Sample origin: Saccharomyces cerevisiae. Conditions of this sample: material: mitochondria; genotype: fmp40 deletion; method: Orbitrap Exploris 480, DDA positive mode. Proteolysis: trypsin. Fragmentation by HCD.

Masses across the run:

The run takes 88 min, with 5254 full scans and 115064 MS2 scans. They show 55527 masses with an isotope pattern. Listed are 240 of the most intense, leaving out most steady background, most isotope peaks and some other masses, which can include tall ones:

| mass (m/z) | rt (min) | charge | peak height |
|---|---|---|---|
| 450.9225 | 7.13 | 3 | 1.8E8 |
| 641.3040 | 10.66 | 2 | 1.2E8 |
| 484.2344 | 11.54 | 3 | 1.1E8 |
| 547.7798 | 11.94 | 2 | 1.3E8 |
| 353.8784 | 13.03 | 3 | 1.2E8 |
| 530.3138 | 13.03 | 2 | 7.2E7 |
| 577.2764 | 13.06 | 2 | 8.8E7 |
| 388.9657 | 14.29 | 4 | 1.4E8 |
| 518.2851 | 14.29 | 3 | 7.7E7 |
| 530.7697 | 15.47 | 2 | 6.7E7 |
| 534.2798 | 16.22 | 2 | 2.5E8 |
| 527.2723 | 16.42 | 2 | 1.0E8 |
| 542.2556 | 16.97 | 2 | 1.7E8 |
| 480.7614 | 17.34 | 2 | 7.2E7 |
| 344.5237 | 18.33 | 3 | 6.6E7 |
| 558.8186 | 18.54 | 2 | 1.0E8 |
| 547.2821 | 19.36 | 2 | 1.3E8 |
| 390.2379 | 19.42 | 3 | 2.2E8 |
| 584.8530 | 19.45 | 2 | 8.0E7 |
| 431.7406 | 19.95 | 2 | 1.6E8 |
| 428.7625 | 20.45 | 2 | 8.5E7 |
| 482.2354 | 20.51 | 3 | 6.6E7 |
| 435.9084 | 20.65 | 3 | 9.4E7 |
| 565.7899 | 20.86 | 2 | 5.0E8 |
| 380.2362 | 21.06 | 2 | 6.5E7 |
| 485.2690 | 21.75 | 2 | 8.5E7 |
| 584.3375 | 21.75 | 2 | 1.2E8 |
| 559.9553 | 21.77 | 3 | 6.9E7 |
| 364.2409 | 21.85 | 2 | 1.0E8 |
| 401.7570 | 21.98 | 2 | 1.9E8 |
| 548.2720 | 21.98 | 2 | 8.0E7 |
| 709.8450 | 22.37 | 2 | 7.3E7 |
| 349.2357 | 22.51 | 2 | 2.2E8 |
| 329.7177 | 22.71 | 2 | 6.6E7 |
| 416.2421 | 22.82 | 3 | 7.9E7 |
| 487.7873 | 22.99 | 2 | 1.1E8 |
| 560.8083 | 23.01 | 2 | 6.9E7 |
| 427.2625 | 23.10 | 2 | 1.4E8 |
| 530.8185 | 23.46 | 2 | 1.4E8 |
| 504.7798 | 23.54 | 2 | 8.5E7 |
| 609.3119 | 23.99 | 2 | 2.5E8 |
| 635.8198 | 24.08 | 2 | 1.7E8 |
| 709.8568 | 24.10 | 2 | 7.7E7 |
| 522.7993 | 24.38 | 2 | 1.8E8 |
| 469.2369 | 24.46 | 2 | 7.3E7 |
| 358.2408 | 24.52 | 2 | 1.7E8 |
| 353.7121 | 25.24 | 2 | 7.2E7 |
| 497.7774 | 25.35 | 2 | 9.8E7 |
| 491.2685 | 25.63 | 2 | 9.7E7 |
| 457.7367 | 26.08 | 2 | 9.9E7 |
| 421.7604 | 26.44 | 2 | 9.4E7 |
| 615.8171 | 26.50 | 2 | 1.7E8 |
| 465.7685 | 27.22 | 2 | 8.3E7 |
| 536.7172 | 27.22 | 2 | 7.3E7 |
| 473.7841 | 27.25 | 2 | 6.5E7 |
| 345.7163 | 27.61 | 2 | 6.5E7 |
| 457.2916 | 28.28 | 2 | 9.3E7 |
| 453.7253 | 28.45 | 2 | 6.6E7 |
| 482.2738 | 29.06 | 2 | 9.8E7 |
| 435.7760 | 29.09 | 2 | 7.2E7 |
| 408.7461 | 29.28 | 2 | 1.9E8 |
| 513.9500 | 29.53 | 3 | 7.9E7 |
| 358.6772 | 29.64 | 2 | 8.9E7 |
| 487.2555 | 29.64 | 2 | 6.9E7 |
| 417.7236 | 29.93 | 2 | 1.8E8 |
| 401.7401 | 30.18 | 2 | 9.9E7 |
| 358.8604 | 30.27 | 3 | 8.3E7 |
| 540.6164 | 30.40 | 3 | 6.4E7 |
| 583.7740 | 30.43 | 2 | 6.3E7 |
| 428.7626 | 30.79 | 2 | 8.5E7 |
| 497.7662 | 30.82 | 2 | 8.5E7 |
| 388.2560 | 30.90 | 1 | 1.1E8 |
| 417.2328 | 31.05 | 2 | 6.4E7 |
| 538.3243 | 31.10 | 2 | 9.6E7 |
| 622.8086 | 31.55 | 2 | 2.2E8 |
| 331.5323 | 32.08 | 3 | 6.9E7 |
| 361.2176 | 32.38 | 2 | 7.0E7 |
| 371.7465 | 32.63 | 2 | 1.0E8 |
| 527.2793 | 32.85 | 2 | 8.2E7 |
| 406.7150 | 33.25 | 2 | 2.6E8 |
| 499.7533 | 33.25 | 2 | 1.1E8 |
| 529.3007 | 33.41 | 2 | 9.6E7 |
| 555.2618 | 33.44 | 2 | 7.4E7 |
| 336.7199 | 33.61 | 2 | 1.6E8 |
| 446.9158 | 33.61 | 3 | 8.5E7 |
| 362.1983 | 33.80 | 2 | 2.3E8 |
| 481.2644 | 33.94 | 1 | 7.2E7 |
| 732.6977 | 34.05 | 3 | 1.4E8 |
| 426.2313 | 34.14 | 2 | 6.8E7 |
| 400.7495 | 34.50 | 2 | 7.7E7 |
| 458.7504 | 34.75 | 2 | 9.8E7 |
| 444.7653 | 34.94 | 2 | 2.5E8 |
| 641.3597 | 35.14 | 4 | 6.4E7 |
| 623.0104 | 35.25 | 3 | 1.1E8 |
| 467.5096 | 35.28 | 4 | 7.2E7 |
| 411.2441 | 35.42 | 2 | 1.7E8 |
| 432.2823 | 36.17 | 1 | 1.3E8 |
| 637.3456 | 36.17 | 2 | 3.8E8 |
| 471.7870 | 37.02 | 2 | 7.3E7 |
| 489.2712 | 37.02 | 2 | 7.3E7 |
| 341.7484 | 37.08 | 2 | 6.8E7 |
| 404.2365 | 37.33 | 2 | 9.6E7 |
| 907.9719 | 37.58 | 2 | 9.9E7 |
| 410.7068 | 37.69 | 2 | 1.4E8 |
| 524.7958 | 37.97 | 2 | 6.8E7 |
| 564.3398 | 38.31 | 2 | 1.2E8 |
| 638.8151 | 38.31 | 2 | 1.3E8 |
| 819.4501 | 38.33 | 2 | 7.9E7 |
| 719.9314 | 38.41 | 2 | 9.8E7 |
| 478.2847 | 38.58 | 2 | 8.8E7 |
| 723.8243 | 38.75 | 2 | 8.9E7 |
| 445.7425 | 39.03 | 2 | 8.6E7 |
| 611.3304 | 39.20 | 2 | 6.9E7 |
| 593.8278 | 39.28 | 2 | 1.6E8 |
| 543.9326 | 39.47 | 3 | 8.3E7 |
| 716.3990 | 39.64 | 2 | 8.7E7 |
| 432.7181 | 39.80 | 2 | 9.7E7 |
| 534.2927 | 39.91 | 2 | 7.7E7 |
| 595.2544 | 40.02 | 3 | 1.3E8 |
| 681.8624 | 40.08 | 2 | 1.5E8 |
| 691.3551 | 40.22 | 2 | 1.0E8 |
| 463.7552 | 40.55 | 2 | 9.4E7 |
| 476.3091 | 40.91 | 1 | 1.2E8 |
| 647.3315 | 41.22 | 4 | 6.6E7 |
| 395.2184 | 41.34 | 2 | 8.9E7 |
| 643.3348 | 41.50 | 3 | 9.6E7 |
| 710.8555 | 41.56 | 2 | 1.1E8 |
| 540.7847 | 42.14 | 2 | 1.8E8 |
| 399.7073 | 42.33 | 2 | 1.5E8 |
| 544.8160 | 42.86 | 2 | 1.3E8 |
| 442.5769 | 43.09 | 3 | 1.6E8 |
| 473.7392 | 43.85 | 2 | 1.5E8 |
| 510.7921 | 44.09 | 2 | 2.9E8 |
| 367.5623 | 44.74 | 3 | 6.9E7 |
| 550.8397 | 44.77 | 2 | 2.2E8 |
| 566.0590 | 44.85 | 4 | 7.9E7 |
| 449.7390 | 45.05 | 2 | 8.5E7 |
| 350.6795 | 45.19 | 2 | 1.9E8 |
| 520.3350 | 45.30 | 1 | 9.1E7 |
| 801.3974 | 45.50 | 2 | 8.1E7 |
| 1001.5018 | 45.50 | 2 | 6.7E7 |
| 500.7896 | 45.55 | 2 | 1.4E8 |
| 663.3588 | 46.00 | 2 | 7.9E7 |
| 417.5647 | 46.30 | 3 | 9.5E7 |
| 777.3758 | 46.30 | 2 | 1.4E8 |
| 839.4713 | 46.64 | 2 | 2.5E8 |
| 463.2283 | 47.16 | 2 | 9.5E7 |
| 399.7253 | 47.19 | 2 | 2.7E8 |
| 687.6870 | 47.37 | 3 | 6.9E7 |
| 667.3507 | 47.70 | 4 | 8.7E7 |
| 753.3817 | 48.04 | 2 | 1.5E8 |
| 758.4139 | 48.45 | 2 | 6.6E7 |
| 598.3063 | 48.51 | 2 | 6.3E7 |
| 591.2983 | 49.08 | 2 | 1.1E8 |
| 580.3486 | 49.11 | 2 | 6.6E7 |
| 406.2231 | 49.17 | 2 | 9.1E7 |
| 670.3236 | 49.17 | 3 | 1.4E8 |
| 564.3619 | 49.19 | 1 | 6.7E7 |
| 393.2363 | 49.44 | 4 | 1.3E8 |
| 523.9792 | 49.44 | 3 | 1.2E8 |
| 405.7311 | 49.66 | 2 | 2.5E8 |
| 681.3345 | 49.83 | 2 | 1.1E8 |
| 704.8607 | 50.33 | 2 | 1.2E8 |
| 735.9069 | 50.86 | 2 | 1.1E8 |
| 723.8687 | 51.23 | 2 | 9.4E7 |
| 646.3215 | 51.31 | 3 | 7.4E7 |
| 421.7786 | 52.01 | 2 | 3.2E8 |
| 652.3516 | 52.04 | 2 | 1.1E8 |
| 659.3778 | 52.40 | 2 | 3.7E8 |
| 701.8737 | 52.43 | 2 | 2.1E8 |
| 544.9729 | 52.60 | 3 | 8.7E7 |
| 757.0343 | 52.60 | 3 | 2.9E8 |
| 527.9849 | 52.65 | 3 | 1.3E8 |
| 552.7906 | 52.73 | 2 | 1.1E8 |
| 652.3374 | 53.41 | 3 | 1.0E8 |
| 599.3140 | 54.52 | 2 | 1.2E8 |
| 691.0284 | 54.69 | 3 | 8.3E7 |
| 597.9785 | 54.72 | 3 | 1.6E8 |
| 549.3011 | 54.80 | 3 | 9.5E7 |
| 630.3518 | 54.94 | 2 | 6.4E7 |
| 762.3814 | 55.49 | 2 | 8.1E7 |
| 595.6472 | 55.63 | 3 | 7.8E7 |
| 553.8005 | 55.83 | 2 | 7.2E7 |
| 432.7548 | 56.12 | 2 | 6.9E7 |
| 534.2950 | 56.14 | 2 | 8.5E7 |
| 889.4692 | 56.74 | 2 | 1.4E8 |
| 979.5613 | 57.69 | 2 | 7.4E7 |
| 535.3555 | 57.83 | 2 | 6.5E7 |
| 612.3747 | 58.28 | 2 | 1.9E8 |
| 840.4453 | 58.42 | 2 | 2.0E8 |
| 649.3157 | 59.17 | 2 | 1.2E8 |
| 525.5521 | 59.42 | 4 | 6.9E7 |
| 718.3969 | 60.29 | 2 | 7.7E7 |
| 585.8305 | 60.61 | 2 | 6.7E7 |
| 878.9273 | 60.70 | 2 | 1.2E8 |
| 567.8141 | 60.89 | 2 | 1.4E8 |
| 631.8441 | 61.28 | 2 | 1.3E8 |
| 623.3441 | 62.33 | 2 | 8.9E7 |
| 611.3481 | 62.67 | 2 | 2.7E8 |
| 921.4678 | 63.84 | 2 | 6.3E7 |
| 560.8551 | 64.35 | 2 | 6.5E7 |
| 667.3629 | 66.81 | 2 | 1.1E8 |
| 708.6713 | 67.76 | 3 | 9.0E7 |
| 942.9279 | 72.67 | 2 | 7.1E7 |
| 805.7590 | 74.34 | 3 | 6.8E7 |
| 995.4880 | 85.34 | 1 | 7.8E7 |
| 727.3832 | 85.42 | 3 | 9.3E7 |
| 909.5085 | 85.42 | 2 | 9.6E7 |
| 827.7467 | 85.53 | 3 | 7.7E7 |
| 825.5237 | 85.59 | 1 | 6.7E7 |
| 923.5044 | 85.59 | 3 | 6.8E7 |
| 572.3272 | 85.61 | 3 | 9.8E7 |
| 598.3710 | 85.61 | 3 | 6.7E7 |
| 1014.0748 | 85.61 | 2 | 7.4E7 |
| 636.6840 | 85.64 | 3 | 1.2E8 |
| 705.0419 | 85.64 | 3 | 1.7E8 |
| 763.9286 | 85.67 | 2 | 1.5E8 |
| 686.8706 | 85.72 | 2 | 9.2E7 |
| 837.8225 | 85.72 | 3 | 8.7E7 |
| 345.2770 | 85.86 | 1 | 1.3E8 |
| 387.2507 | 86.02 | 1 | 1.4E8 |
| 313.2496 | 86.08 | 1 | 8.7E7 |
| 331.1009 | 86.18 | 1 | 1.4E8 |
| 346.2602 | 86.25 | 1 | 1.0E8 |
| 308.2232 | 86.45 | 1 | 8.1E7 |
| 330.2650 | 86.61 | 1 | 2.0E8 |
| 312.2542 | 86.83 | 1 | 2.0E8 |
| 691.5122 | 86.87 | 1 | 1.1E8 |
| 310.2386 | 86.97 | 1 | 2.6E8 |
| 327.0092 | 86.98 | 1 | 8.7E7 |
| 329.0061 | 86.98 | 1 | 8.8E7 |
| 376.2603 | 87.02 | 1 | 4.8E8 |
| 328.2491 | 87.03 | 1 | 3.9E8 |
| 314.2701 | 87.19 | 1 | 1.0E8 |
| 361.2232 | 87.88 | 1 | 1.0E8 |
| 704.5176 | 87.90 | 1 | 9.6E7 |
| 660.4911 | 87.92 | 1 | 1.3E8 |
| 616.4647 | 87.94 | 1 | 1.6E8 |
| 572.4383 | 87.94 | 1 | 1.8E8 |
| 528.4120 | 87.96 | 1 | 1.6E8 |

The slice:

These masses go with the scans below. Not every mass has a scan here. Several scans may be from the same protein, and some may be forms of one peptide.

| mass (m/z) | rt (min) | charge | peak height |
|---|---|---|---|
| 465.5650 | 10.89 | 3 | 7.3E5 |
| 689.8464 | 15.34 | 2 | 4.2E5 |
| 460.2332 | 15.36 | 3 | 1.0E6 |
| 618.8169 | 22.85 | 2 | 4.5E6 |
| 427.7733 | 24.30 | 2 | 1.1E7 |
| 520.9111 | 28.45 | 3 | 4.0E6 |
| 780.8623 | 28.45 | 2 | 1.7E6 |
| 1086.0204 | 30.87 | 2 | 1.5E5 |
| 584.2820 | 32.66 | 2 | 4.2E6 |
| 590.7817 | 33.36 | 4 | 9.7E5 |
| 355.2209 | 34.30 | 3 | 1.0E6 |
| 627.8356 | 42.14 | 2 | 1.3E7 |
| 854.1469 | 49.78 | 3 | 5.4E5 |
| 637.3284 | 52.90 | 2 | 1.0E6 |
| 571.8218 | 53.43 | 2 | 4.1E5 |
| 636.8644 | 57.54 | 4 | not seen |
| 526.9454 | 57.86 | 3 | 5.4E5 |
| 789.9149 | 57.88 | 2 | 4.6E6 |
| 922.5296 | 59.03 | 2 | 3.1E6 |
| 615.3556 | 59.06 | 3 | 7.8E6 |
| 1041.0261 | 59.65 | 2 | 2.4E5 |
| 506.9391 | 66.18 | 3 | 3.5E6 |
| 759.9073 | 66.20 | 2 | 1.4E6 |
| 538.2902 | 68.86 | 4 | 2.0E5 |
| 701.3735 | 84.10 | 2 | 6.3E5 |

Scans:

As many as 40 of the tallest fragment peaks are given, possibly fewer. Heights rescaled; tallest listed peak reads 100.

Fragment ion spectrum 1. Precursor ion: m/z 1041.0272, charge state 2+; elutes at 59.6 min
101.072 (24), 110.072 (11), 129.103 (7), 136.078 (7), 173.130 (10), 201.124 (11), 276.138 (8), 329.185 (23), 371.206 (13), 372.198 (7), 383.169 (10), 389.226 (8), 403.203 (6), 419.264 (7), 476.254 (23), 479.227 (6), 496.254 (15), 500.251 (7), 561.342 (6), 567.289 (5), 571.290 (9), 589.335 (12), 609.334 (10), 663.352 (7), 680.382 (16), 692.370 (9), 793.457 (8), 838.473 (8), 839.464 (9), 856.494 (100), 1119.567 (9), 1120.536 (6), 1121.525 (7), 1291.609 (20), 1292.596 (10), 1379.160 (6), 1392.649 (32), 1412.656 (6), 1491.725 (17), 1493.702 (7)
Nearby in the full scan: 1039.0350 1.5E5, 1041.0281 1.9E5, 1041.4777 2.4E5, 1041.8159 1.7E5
Ranked matches:
- SLQFLVTGN(deam)GSSGFLAEHSK via the M+1 peak | 0.90
From: Carnitine O-acetyltransferase, mitochondrial (CAT2, P32796)
Peak labels: 101.072 imm. Q; 110.072 imm. H; 129.103 y1-H2O; 173.130 a2; 201.124 b2; 329.185 b3; 371.206 y3; 476.254 b4; 500.251 y4; 561.342 a5; 571.290 y5; 589.335 b5; 1119.567 y11; 1291.609 y13; 1392.649 y14; 1491.725 y15

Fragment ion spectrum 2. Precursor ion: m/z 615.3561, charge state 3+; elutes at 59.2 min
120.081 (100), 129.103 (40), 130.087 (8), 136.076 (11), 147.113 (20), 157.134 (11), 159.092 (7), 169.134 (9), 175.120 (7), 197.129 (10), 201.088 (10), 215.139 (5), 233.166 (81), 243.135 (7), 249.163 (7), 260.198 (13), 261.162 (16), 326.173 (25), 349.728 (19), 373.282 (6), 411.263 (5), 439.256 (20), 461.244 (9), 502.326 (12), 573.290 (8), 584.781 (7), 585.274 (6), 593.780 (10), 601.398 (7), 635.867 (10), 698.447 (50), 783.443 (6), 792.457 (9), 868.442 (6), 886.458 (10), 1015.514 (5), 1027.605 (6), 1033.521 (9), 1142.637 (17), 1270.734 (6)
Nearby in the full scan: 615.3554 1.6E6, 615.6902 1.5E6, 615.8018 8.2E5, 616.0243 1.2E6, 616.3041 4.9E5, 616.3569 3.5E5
Ranked matches:
- FIEAIKDESLPVEIIK | 0.99
From: Carnitine O-acetyltransferase, mitochondrial (CAT2, P32796)
Peak labels: 120.081 imm. F; 129.103 y1-H2O; 130.087 y1-NH3; 147.113 y1; 169.134 int. PV-CO; 197.129 int. PV; 201.088 int. EA; 215.139 int. IE-CO; 233.166 a2; 243.135 int. IE; 260.198 y2; 261.162 b2; 326.173 int. PVE; 349.728 y6^2+; 373.282 y3; 439.256 int. LPVE; 461.244 b4; 502.326 y4; 601.398 y5; 635.867 y11^2+; 698.447 y6; 783.443 y14-H2O^2+; 792.457 y14^2+; 1015.514 b9-H2O; 1027.605 y9; 1033.521 b9; 1142.637 y10; 1270.734 y11

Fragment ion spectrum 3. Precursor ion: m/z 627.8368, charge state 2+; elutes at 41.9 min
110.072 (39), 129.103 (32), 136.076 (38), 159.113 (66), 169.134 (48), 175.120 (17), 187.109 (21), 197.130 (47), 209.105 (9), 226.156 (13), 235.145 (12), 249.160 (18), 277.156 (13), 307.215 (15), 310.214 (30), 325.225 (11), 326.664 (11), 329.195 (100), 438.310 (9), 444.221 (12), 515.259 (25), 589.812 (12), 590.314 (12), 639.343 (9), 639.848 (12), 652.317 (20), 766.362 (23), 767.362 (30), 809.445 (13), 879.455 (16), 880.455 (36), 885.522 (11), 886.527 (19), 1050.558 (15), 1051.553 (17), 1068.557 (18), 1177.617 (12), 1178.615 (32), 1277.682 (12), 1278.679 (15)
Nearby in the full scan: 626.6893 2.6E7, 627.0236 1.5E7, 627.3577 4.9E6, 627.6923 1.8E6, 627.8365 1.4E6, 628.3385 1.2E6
Ranked matches:
- SVSTASLEFVSK | 0.60
From: Carnitine O-acetyltransferase, mitochondrial (CAT2, P32796), if the peptide is right
Peak labels: 129.103 y1-H2O; 159.113 a2; 187.109 b2; 809.445 y7; 1050.558 y10-H2O; 1051.553 y10-H2O isotope; 1068.557 y10

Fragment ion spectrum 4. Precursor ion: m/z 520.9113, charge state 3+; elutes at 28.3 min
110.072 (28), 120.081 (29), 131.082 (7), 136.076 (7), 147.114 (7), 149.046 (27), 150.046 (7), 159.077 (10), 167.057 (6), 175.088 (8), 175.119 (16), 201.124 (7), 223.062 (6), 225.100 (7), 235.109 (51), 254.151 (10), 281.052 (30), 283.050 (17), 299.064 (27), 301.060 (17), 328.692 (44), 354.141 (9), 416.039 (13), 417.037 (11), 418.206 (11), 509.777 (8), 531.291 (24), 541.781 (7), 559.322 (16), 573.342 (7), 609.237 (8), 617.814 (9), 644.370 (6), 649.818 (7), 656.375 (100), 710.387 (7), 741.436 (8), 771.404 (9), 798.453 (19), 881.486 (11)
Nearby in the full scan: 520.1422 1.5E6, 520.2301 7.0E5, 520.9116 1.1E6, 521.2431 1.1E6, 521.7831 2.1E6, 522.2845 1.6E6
Ranked matches:
- DFSEHM(ox)GPILQDR | 0.99
From: Carnitine O-acetyltransferase, mitochondrial (CAT2, P32796)
Peak labels: 110.072 imm. H; 120.081 imm. F; 175.119 y1; 235.109 a2; 354.141 int. SEH; 418.206 y3; 509.777 y9-CH4SO^2+; 531.291 y4; 541.781 y9^2+; 617.814 y11-CH4SO^2+; 644.370 y5; 649.818 y11^2+; 741.436 y6; 798.453 y7; 881.486 y8-CH4SO

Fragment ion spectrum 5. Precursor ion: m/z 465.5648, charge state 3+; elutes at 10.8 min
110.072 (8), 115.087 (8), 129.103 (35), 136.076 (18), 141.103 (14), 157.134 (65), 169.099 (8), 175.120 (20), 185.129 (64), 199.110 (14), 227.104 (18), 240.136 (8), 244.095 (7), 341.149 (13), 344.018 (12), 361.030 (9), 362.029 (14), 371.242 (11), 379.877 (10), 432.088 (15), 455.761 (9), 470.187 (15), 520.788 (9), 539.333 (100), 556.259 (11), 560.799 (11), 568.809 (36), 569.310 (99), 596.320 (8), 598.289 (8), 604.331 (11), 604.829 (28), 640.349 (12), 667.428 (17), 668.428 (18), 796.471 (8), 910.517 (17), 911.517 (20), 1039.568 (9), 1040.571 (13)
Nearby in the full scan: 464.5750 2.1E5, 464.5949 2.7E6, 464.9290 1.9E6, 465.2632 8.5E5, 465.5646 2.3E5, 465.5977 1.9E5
Ranked matches:
- M(ox)HSAIVNYSTQK | 0.60
From: Carnitine O-acetyltransferase, mitochondrial (CAT2, P32796), if the peptide is right
Peak labels: 110.072 imm. H; 129.103 y1-H2O; 136.076 imm. Y; 556.259 b5

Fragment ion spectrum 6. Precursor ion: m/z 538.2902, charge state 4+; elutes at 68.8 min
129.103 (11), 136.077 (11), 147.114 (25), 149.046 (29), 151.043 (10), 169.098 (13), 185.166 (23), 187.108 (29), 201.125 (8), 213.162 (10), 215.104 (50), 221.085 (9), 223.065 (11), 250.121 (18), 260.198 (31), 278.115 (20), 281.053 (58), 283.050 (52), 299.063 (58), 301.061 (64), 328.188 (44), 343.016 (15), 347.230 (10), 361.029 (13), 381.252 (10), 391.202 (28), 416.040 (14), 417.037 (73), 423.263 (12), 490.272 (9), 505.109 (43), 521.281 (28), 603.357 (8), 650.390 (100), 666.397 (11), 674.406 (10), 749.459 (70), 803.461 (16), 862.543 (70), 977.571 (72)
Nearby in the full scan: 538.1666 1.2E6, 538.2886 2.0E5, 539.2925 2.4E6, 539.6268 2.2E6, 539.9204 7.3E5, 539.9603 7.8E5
Ranked matches: none found

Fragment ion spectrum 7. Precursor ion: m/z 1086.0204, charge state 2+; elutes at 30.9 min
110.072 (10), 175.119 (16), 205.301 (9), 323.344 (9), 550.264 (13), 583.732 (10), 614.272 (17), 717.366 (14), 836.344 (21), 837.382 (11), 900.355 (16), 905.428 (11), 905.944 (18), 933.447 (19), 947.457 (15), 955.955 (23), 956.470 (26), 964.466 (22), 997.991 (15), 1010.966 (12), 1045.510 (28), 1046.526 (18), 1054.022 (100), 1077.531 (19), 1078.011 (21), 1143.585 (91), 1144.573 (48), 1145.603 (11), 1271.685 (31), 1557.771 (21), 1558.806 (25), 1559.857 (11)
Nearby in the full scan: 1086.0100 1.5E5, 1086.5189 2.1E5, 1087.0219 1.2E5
Ranked matches:
- LM(ox)THDGNDKPLSENEIWR | 0.99
From: Carnitine O-acetyltransferase, mitochondrial (CAT2, P32796)
Peak labels: 110.072 imm. H; 175.119 y1; 550.264 b5-CH4SO; 717.366 y5; 900.355 b8; 905.428 y15^2+; 933.447 y7; 955.955 y16^2+; 1046.526 y8; 1054.022 parent-CH4SO^2+; 1143.585 y9; 1271.685 y10; 1557.771 y13

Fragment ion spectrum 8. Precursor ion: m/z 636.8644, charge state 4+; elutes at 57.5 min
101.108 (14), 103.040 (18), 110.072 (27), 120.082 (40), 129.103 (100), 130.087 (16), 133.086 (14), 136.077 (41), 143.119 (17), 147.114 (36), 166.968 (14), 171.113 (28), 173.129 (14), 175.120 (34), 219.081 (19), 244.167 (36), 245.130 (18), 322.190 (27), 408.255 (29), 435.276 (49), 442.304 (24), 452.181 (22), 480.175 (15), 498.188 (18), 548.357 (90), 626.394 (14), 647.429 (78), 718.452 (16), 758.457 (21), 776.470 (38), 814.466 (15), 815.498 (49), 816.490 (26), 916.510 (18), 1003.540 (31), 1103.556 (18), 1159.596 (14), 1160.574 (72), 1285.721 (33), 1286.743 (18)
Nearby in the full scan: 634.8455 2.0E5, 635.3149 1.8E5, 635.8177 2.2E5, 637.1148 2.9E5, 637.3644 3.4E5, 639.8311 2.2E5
Ranked matches:
- KVITPSSTVAM(ox)KPMELPFIITPK | 0.75
- KVITPSSTVAMKPM(ox)ELPFIITPK | 0.15
The fragments leave the site open.
From: Carnitine O-acetyltransferase, mitochondrial (CAT2, P32796)
Peak labels for the first candidate: 101.108 a1; 120.082 imm. F; 129.103 y1-H2O; 130.087 y1-NH3; 147.114 y1; 244.167 y2; 408.255 y7^2+; 442.304 b4; 626.394 b6; 718.452 y6; 814.466 b8; 815.498 y7; 916.510 y16^2+; 1003.540 y18^2+; 1285.721 y11

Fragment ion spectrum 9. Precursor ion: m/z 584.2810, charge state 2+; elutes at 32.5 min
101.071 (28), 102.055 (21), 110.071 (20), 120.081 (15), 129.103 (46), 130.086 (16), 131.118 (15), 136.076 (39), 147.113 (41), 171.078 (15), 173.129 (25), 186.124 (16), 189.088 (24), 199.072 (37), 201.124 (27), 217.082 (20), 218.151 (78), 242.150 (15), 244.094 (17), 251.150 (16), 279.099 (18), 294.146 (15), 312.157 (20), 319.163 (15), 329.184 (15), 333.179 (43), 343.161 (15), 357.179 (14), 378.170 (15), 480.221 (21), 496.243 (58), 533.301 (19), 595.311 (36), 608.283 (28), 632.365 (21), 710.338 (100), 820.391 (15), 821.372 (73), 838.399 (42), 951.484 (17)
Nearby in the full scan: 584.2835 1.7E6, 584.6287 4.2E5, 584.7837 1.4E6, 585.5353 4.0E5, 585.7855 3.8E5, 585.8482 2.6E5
Ranked matches:
- ESLQDVYDAK | 0.99
From: tRNA threonylcarbamoyladenosine dehydratase 2 (TCD2, P36101)
Peak labels: 101.071 imm. Q; 102.055 a1; 129.103 y1-H2O; 130.086 y1-NH3; 136.076 imm. Y; 147.113 y1; 189.088 a2; 199.072 b2-H2O; 201.124 y2-NH3; 217.082 b2; 218.151 y2; 242.150 int. LQ; 244.094 int. QD; 279.099 int. YD; 312.157 b3-H2O; 329.184 int. SLQ; 333.179 y3; 343.161 int. QDV; 357.179 int. LQD; 378.170 int. DVY; 496.243 y4; 595.311 y5; 710.338 y6; 820.391 y7-H2O; 821.372 y7-NH3; 838.399 y7; 951.484 y8

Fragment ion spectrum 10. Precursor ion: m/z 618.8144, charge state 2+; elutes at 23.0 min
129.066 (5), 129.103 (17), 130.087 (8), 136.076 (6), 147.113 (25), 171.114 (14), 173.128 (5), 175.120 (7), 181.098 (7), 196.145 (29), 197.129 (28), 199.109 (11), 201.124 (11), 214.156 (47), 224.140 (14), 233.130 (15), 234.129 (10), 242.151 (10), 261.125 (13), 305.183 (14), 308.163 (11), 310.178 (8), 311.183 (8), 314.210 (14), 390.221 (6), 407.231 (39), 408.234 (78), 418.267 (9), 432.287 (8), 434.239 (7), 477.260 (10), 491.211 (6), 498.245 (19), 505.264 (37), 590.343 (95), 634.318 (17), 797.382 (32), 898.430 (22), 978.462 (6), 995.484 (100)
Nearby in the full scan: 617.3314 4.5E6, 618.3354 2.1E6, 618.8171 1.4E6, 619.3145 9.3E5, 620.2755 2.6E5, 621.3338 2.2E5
Ranked matches:
- QLPTYEAASTR | 0.90
From: Carnitine O-acetyltransferase, mitochondrial (CAT2, P32796)
Peak labels: 136.076 imm. Y; 175.120 y1; 214.156 a2; 224.140 b2-H2O; 242.151 b2; 434.239 y4; 498.245 y9^2+; 634.318 y6; 797.382 y7; 898.430 y8; 978.462 y9-NH3; 995.484 y9

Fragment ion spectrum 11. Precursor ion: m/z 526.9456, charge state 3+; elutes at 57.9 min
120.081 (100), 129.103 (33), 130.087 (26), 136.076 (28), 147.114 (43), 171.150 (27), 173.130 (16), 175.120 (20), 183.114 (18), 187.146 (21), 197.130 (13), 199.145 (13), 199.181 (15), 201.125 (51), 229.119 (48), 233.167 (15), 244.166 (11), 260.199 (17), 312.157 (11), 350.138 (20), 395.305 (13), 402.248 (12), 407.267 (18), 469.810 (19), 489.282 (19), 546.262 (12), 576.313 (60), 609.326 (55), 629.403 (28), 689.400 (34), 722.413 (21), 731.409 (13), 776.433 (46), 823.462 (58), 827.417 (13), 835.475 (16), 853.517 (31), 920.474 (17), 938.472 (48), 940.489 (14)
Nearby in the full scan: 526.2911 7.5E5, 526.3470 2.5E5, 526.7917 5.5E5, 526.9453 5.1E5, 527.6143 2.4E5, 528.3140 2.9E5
Ranked matches:
- VVDFDQVSLSSLNR | 0.99
From: tRNA threonylcarbamoyladenosine dehydratase 2 (TCD2, P36101)
Peak labels: 120.081 imm. F; 171.150 a2; 175.120 y1; 199.145 b2; 402.248 y3; 489.282 y4; 576.313 y5; 689.400 y6; 776.433 y7

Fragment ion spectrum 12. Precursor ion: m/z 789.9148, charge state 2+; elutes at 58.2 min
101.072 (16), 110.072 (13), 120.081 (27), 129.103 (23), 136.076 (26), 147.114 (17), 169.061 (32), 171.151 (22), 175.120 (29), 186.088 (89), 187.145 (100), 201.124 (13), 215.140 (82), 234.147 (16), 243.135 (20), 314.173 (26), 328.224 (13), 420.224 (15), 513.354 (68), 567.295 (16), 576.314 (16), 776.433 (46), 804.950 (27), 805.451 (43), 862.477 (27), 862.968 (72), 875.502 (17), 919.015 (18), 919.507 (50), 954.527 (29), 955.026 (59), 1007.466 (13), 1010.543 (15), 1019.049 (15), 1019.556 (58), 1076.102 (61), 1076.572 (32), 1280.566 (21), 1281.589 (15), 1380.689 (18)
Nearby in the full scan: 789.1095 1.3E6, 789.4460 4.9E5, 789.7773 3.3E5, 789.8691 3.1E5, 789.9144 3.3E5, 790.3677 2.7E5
Same neutral mass as scan 11, in a different charge state and at about the same time. Shared peaks include scan 11's y1, y5 and y7.
Ranked matches:
- VVDFDQVSLSSLNR | 0.90
From: tRNA threonylcarbamoyladenosine dehydratase 2 (TCD2, P36101)
Peak labels: 101.072 imm. Q; 120.081 imm. F; 171.151 a2; 175.120 y1; 314.173 b3; 576.314 y5; 776.433 y7; 875.502 y8; 1380.689 y12

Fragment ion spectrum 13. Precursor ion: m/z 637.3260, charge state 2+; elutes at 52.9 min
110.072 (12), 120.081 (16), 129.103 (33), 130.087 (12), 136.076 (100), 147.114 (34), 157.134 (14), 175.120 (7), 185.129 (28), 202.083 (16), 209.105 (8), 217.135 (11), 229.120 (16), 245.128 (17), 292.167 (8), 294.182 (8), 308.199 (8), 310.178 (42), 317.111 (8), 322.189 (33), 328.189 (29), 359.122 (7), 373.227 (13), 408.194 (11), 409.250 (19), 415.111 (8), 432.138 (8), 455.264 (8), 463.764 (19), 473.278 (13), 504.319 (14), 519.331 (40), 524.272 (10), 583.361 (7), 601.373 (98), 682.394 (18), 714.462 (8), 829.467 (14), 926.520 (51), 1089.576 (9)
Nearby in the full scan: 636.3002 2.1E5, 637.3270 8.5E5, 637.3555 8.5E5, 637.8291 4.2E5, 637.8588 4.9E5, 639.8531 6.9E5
Ranked matches:
- SNDDQIPPLFK | 0.99
From: Carnitine O-acetyltransferase, mitochondrial (CAT2, P32796)
Peak labels: 120.081 imm. F; 129.103 y1-H2O; 130.087 y1-NH3; 147.114 y1; 202.083 b2; 294.182 y2; 308.199 int. IPP; 317.111 b3; 359.122 int. DDQ; 415.111 b4-NH3; 432.138 b4; 455.264 int. PPLF; 504.319 y4; 601.373 y5; 714.462 y6
Looks chimeric with: IAYPFYPFKK (2+, m/z 637.35): 185.129 b2; 519.331 y4; 682.394 y5; 829.467 y6; 926.520 y7; 1089.576 y8

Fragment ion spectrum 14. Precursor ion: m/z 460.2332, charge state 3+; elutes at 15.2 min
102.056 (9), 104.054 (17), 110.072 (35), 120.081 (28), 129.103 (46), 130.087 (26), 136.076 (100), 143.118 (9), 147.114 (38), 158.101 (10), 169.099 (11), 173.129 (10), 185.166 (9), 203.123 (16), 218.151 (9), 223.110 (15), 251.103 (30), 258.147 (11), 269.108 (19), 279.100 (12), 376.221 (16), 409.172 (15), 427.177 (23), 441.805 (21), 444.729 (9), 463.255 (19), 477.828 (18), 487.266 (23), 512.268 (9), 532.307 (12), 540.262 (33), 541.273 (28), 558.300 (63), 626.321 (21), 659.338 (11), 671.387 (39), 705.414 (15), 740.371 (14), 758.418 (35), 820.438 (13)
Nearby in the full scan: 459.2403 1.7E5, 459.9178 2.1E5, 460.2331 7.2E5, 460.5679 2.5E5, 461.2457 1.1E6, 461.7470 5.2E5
Ranked matches:
- MHSAIVNYSTQK | 0.99
From: Carnitine O-acetyltransferase, mitochondrial (CAT2, P32796)
Peak labels: 104.054 imm. M; 110.072 imm. H; 129.103 y1-H2O; 130.087 y1-NH3; 136.076 imm. Y; 147.114 y1; 223.110 int. YS-CO; 251.103 int. YS; 258.147 y2-NH3; 269.108 b2; 376.221 y3; 409.172 b4-H2O; 427.177 b4; 463.255 y4; 512.268 a5; 540.262 b5; 626.321 y5; 740.371 y6

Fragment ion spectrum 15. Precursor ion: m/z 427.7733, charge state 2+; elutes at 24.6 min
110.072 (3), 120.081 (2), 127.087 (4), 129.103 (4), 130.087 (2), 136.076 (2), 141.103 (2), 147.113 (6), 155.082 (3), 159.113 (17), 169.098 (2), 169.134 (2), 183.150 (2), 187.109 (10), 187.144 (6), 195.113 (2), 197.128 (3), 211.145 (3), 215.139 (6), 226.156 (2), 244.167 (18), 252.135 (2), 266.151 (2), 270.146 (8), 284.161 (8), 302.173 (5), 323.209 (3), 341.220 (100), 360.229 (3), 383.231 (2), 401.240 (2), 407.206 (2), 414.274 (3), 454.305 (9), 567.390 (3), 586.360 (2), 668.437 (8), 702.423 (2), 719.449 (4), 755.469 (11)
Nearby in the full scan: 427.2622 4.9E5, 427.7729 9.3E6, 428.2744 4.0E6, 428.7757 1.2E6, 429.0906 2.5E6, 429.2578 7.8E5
Ranked matches:
- VSTLIPPK | 0.99
From: ATP synthase subunit f, mitochondrial (ATP17, Q06405)
Peak labels: 129.103 y1-H2O; 130.087 y1-NH3; 147.113 y1; 159.113 a2; 169.098 b2-H2O; 183.150 int. IP-CO; 187.109 b2; 187.144 int. TL-CO; 195.113 int. PP; 197.128 int. TL-H2O; 211.145 int. IP; 215.139 int. TL; 226.156 y2-H2O; 244.167 y2; 270.146 b3-H2O; 284.161 int. STL-H2O; 302.173 int. STL; 323.209 y3-H2O; 341.220 y3; 383.231 b4-H2O; 401.240 b4; 454.305 y4; 567.390 y5; 668.437 y6; 755.469 y7

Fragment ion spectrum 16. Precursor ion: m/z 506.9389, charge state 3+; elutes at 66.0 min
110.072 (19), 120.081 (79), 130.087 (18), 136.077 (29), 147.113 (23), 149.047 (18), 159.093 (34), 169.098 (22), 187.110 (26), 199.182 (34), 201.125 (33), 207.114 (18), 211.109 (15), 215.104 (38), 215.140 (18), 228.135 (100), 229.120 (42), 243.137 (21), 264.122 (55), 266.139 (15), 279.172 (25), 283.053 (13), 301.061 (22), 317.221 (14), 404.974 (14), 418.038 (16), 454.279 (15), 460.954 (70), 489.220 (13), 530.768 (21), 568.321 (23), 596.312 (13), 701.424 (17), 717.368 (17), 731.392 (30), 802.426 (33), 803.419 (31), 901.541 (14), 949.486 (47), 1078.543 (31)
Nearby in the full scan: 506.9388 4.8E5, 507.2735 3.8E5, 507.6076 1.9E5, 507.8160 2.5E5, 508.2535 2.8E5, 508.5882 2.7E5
Ranked matches:
- VDLLEFAYNHGIK | 0.99
From: tRNA threonylcarbamoyladenosine dehydratase 2 (TCD2, P36101)
Peak labels: 110.072 imm. H; 120.081 imm. F; 130.087 y1-NH3; 136.077 imm. Y; 147.113 y1; 187.110 a2; 201.125 int. DL-CO; 215.104 b2; 215.140 int. LE-CO; 229.120 int. DL; 243.137 int. LE; 317.221 y3; 454.279 y4; 530.768 y9-H2O^2+; 568.321 y5; 596.312 y10^2+; 717.368 b6; 731.392 y6; 802.426 y7; 949.486 y8; 1078.543 y9

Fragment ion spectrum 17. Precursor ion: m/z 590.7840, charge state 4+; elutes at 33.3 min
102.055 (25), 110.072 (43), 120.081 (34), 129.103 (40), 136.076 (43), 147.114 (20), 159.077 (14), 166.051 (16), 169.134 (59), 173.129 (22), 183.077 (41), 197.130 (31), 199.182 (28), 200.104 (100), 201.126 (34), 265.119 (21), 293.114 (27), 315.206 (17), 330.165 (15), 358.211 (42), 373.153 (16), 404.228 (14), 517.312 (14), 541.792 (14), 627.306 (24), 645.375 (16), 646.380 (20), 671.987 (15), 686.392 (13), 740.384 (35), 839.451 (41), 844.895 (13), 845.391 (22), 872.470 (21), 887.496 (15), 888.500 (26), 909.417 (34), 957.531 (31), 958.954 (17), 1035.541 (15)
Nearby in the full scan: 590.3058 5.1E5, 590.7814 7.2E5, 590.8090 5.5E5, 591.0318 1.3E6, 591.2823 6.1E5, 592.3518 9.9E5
Ranked matches:
- AQFPVETNN(deam)GEHYWAEKPNK | 0.75
- AQFPVETN(deam)NGEHYWAEKPNK | 0.20
The fragments leave the site open.
From: Carnitine O-acetyltransferase, mitochondrial (CAT2, P32796)
Peak labels for the first candidate: 102.055 imm. E; 110.072 imm. H; 120.081 imm. F; 129.103 y1-H2O; 136.076 imm. Y; 147.114 y1; 169.134 int. PV-CO; 183.077 b2-NH3; 197.130 int. PV; 200.104 b2; 358.211 y3; 671.987 y17^3+; 686.392 y6; 844.895 y14^2+; 845.391 y14^2+ isotope; 872.470 y7; 909.417 y15^2+; 958.954 y16^2+; 1035.541 y8

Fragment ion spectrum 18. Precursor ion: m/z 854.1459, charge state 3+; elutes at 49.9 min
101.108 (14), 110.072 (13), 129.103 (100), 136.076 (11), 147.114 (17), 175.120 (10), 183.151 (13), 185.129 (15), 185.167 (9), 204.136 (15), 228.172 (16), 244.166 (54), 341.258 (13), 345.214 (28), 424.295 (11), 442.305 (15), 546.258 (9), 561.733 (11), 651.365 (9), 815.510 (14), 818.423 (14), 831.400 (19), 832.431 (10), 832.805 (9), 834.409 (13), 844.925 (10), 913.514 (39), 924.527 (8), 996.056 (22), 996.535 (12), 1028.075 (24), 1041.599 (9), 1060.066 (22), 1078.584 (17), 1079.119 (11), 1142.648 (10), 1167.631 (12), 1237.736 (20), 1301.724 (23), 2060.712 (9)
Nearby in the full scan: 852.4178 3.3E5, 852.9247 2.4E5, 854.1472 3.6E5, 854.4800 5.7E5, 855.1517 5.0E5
Ranked matches:
- KVITPSSTVAM(ox)KPM(ox)ELPFIITPK | 0.90
From: Carnitine O-acetyltransferase, mitochondrial (CAT2, P32796)
Peak labels: 101.108 a1; 129.103 y1-H2O; 147.114 y1; 228.172 b2; 244.166 y2; 341.258 b3; 345.214 y3; 424.295 b4-H2O; 442.305 b4; 651.365 y11^2+; 815.510 y7; 1028.075 y19-CH4SO^2+; 1060.066 y19^2+; 1301.724 y11

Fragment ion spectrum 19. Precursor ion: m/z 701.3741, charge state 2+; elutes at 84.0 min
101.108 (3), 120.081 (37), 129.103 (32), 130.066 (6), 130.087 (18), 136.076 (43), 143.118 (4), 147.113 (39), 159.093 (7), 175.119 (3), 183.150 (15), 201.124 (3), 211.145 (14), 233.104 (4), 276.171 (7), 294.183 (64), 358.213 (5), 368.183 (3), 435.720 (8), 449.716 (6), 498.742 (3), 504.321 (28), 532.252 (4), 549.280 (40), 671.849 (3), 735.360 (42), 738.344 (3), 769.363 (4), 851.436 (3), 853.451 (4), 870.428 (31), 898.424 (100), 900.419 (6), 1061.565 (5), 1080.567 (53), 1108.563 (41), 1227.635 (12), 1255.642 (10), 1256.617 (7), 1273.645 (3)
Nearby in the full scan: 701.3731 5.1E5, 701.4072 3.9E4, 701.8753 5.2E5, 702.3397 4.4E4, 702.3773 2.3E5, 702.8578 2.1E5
Ranked matches:
- KSNDDQIPPLFK | 0.45
From: Carnitine O-acetyltransferase, mitochondrial (CAT2, P32796), if the peptide is right
Peak labels: 101.108 a1; 120.081 imm. F; 129.103 y1-H2O; 130.087 y1-NH3; 147.113 y1; 183.150 int. IP-CO; 211.145 int. IP; 276.171 y2-H2O; 294.183 y2; 358.213 int. PLF; 449.716 b8^2+; 504.321 y4; 870.428 a8; 898.424 b8; 1080.567 a10; 1108.563 b10; 1227.635 a11; 1255.642 b11; 1256.617 y11-NH3; 1273.645 y11

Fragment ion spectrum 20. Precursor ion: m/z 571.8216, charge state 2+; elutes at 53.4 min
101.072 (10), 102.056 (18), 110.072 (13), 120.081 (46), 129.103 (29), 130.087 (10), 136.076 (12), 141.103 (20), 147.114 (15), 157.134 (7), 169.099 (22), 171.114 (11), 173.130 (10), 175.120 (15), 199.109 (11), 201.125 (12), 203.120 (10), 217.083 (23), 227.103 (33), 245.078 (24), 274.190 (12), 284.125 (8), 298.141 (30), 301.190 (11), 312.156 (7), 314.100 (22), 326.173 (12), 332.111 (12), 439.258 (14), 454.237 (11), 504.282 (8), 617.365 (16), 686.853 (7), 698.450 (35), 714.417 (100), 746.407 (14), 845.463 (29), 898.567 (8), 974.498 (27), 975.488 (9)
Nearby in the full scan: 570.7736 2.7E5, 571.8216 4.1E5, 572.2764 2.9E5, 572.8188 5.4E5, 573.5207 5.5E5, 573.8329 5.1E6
Against scan 2, the neutral mass is about 701.42 Da lighter. Shared peaks include scan 2's y1 and y6. Shifted by that mass: scan 2's b9 to 332.111 (b3 here).
Ranked matches:
- DESLPVEIIK | 0.90
From: Carnitine O-acetyltransferase, mitochondrial (CAT2, P32796)
Peak labels: 102.056 imm. E; 129.103 y1-H2O; 130.087 y1-NH3; 147.114 y1; 217.083 a2; 245.078 b2; 314.100 b3-H2O; 326.173 int. PVE; 332.111 b3; 439.258 int. LPVE; 698.450 y6; 898.567 y8

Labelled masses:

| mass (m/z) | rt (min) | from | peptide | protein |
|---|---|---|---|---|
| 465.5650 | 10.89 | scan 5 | M(ox)HSAIVNYSTQK (uncertain) | CAT2, if the peptide is right |
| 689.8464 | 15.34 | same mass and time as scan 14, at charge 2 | MHSAIVNYSTQK | CAT2 |
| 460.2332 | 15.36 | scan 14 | MHSAIVNYSTQK | CAT2 |
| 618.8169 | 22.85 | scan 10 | QLPTYEAASTR | CAT2 |
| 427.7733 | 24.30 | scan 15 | VSTLIPPK | ATP17 |
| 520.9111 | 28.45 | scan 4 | DFSEHM(ox)GPILQDR | CAT2 |
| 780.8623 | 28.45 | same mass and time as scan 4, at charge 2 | DFSEHM(ox)GPILQDR | CAT2 |
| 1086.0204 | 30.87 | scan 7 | LM(ox)THDGNDKPLSENEIWR | CAT2 |
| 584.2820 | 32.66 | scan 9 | ESLQDVYDAK | TCD2 |
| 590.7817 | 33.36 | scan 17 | AQFPVETNN(deam)GEHYWAEKPNK (site uncertain) | CAT2 |
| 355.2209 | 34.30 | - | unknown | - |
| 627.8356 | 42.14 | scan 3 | SVSTASLEFVSK (uncertain) | CAT2, if the peptide is right |
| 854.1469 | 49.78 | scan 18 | KVITPSSTVAM(ox)KPM(ox)ELPFIITPK | CAT2 |
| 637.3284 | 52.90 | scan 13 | SNDDQIPPLFK | CAT2 |
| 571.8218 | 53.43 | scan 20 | DESLPVEIIK | CAT2 |
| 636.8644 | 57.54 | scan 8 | KVITPSSTVAM(ox)KPMELPFIITPK (site uncertain) | CAT2 |
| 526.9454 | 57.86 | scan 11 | VVDFDQVSLSSLNR | TCD2 |
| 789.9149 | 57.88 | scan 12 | VVDFDQVSLSSLNR | TCD2 |
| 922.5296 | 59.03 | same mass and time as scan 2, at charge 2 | FIEAIKDESLPVEIIK | CAT2 |
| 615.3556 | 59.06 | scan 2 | FIEAIKDESLPVEIIK | CAT2 |
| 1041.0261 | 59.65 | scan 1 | SLQFLVTGN(deam)GSSGFLAEHSK via the M+1 peak | CAT2 |
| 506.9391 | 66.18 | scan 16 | VDLLEFAYNHGIK | TCD2 |
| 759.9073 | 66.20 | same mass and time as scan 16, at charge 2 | VDLLEFAYNHGIK | TCD2 |
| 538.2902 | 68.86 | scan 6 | unknown | - |
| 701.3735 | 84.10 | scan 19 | KSNDDQIPPLFK (only a guess) | CAT2, if the peptide is right |

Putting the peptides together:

- Scans 1, 2, 4, 7, 8, 10, 13, 14, 17, 18 and 20: 10 peptides of Carnitine O-acetyltransferase, mitochondrial (CAT2, P32796). These scans cover residues 23-54, 112-124, 190-205, 256-273, 361-380, 408-430, 490-500 and 571-581 of its 670 residues. Scans 3, 5 and 19 may belong here too.
- Scans 9, 11, 12 and 16: 3 peptides of tRNA threonylcarbamoyladenosine dehydratase 2 (TCD2, P36101). These scans cover residues 115-128, 194-206 and 419-428 of its 447 residues.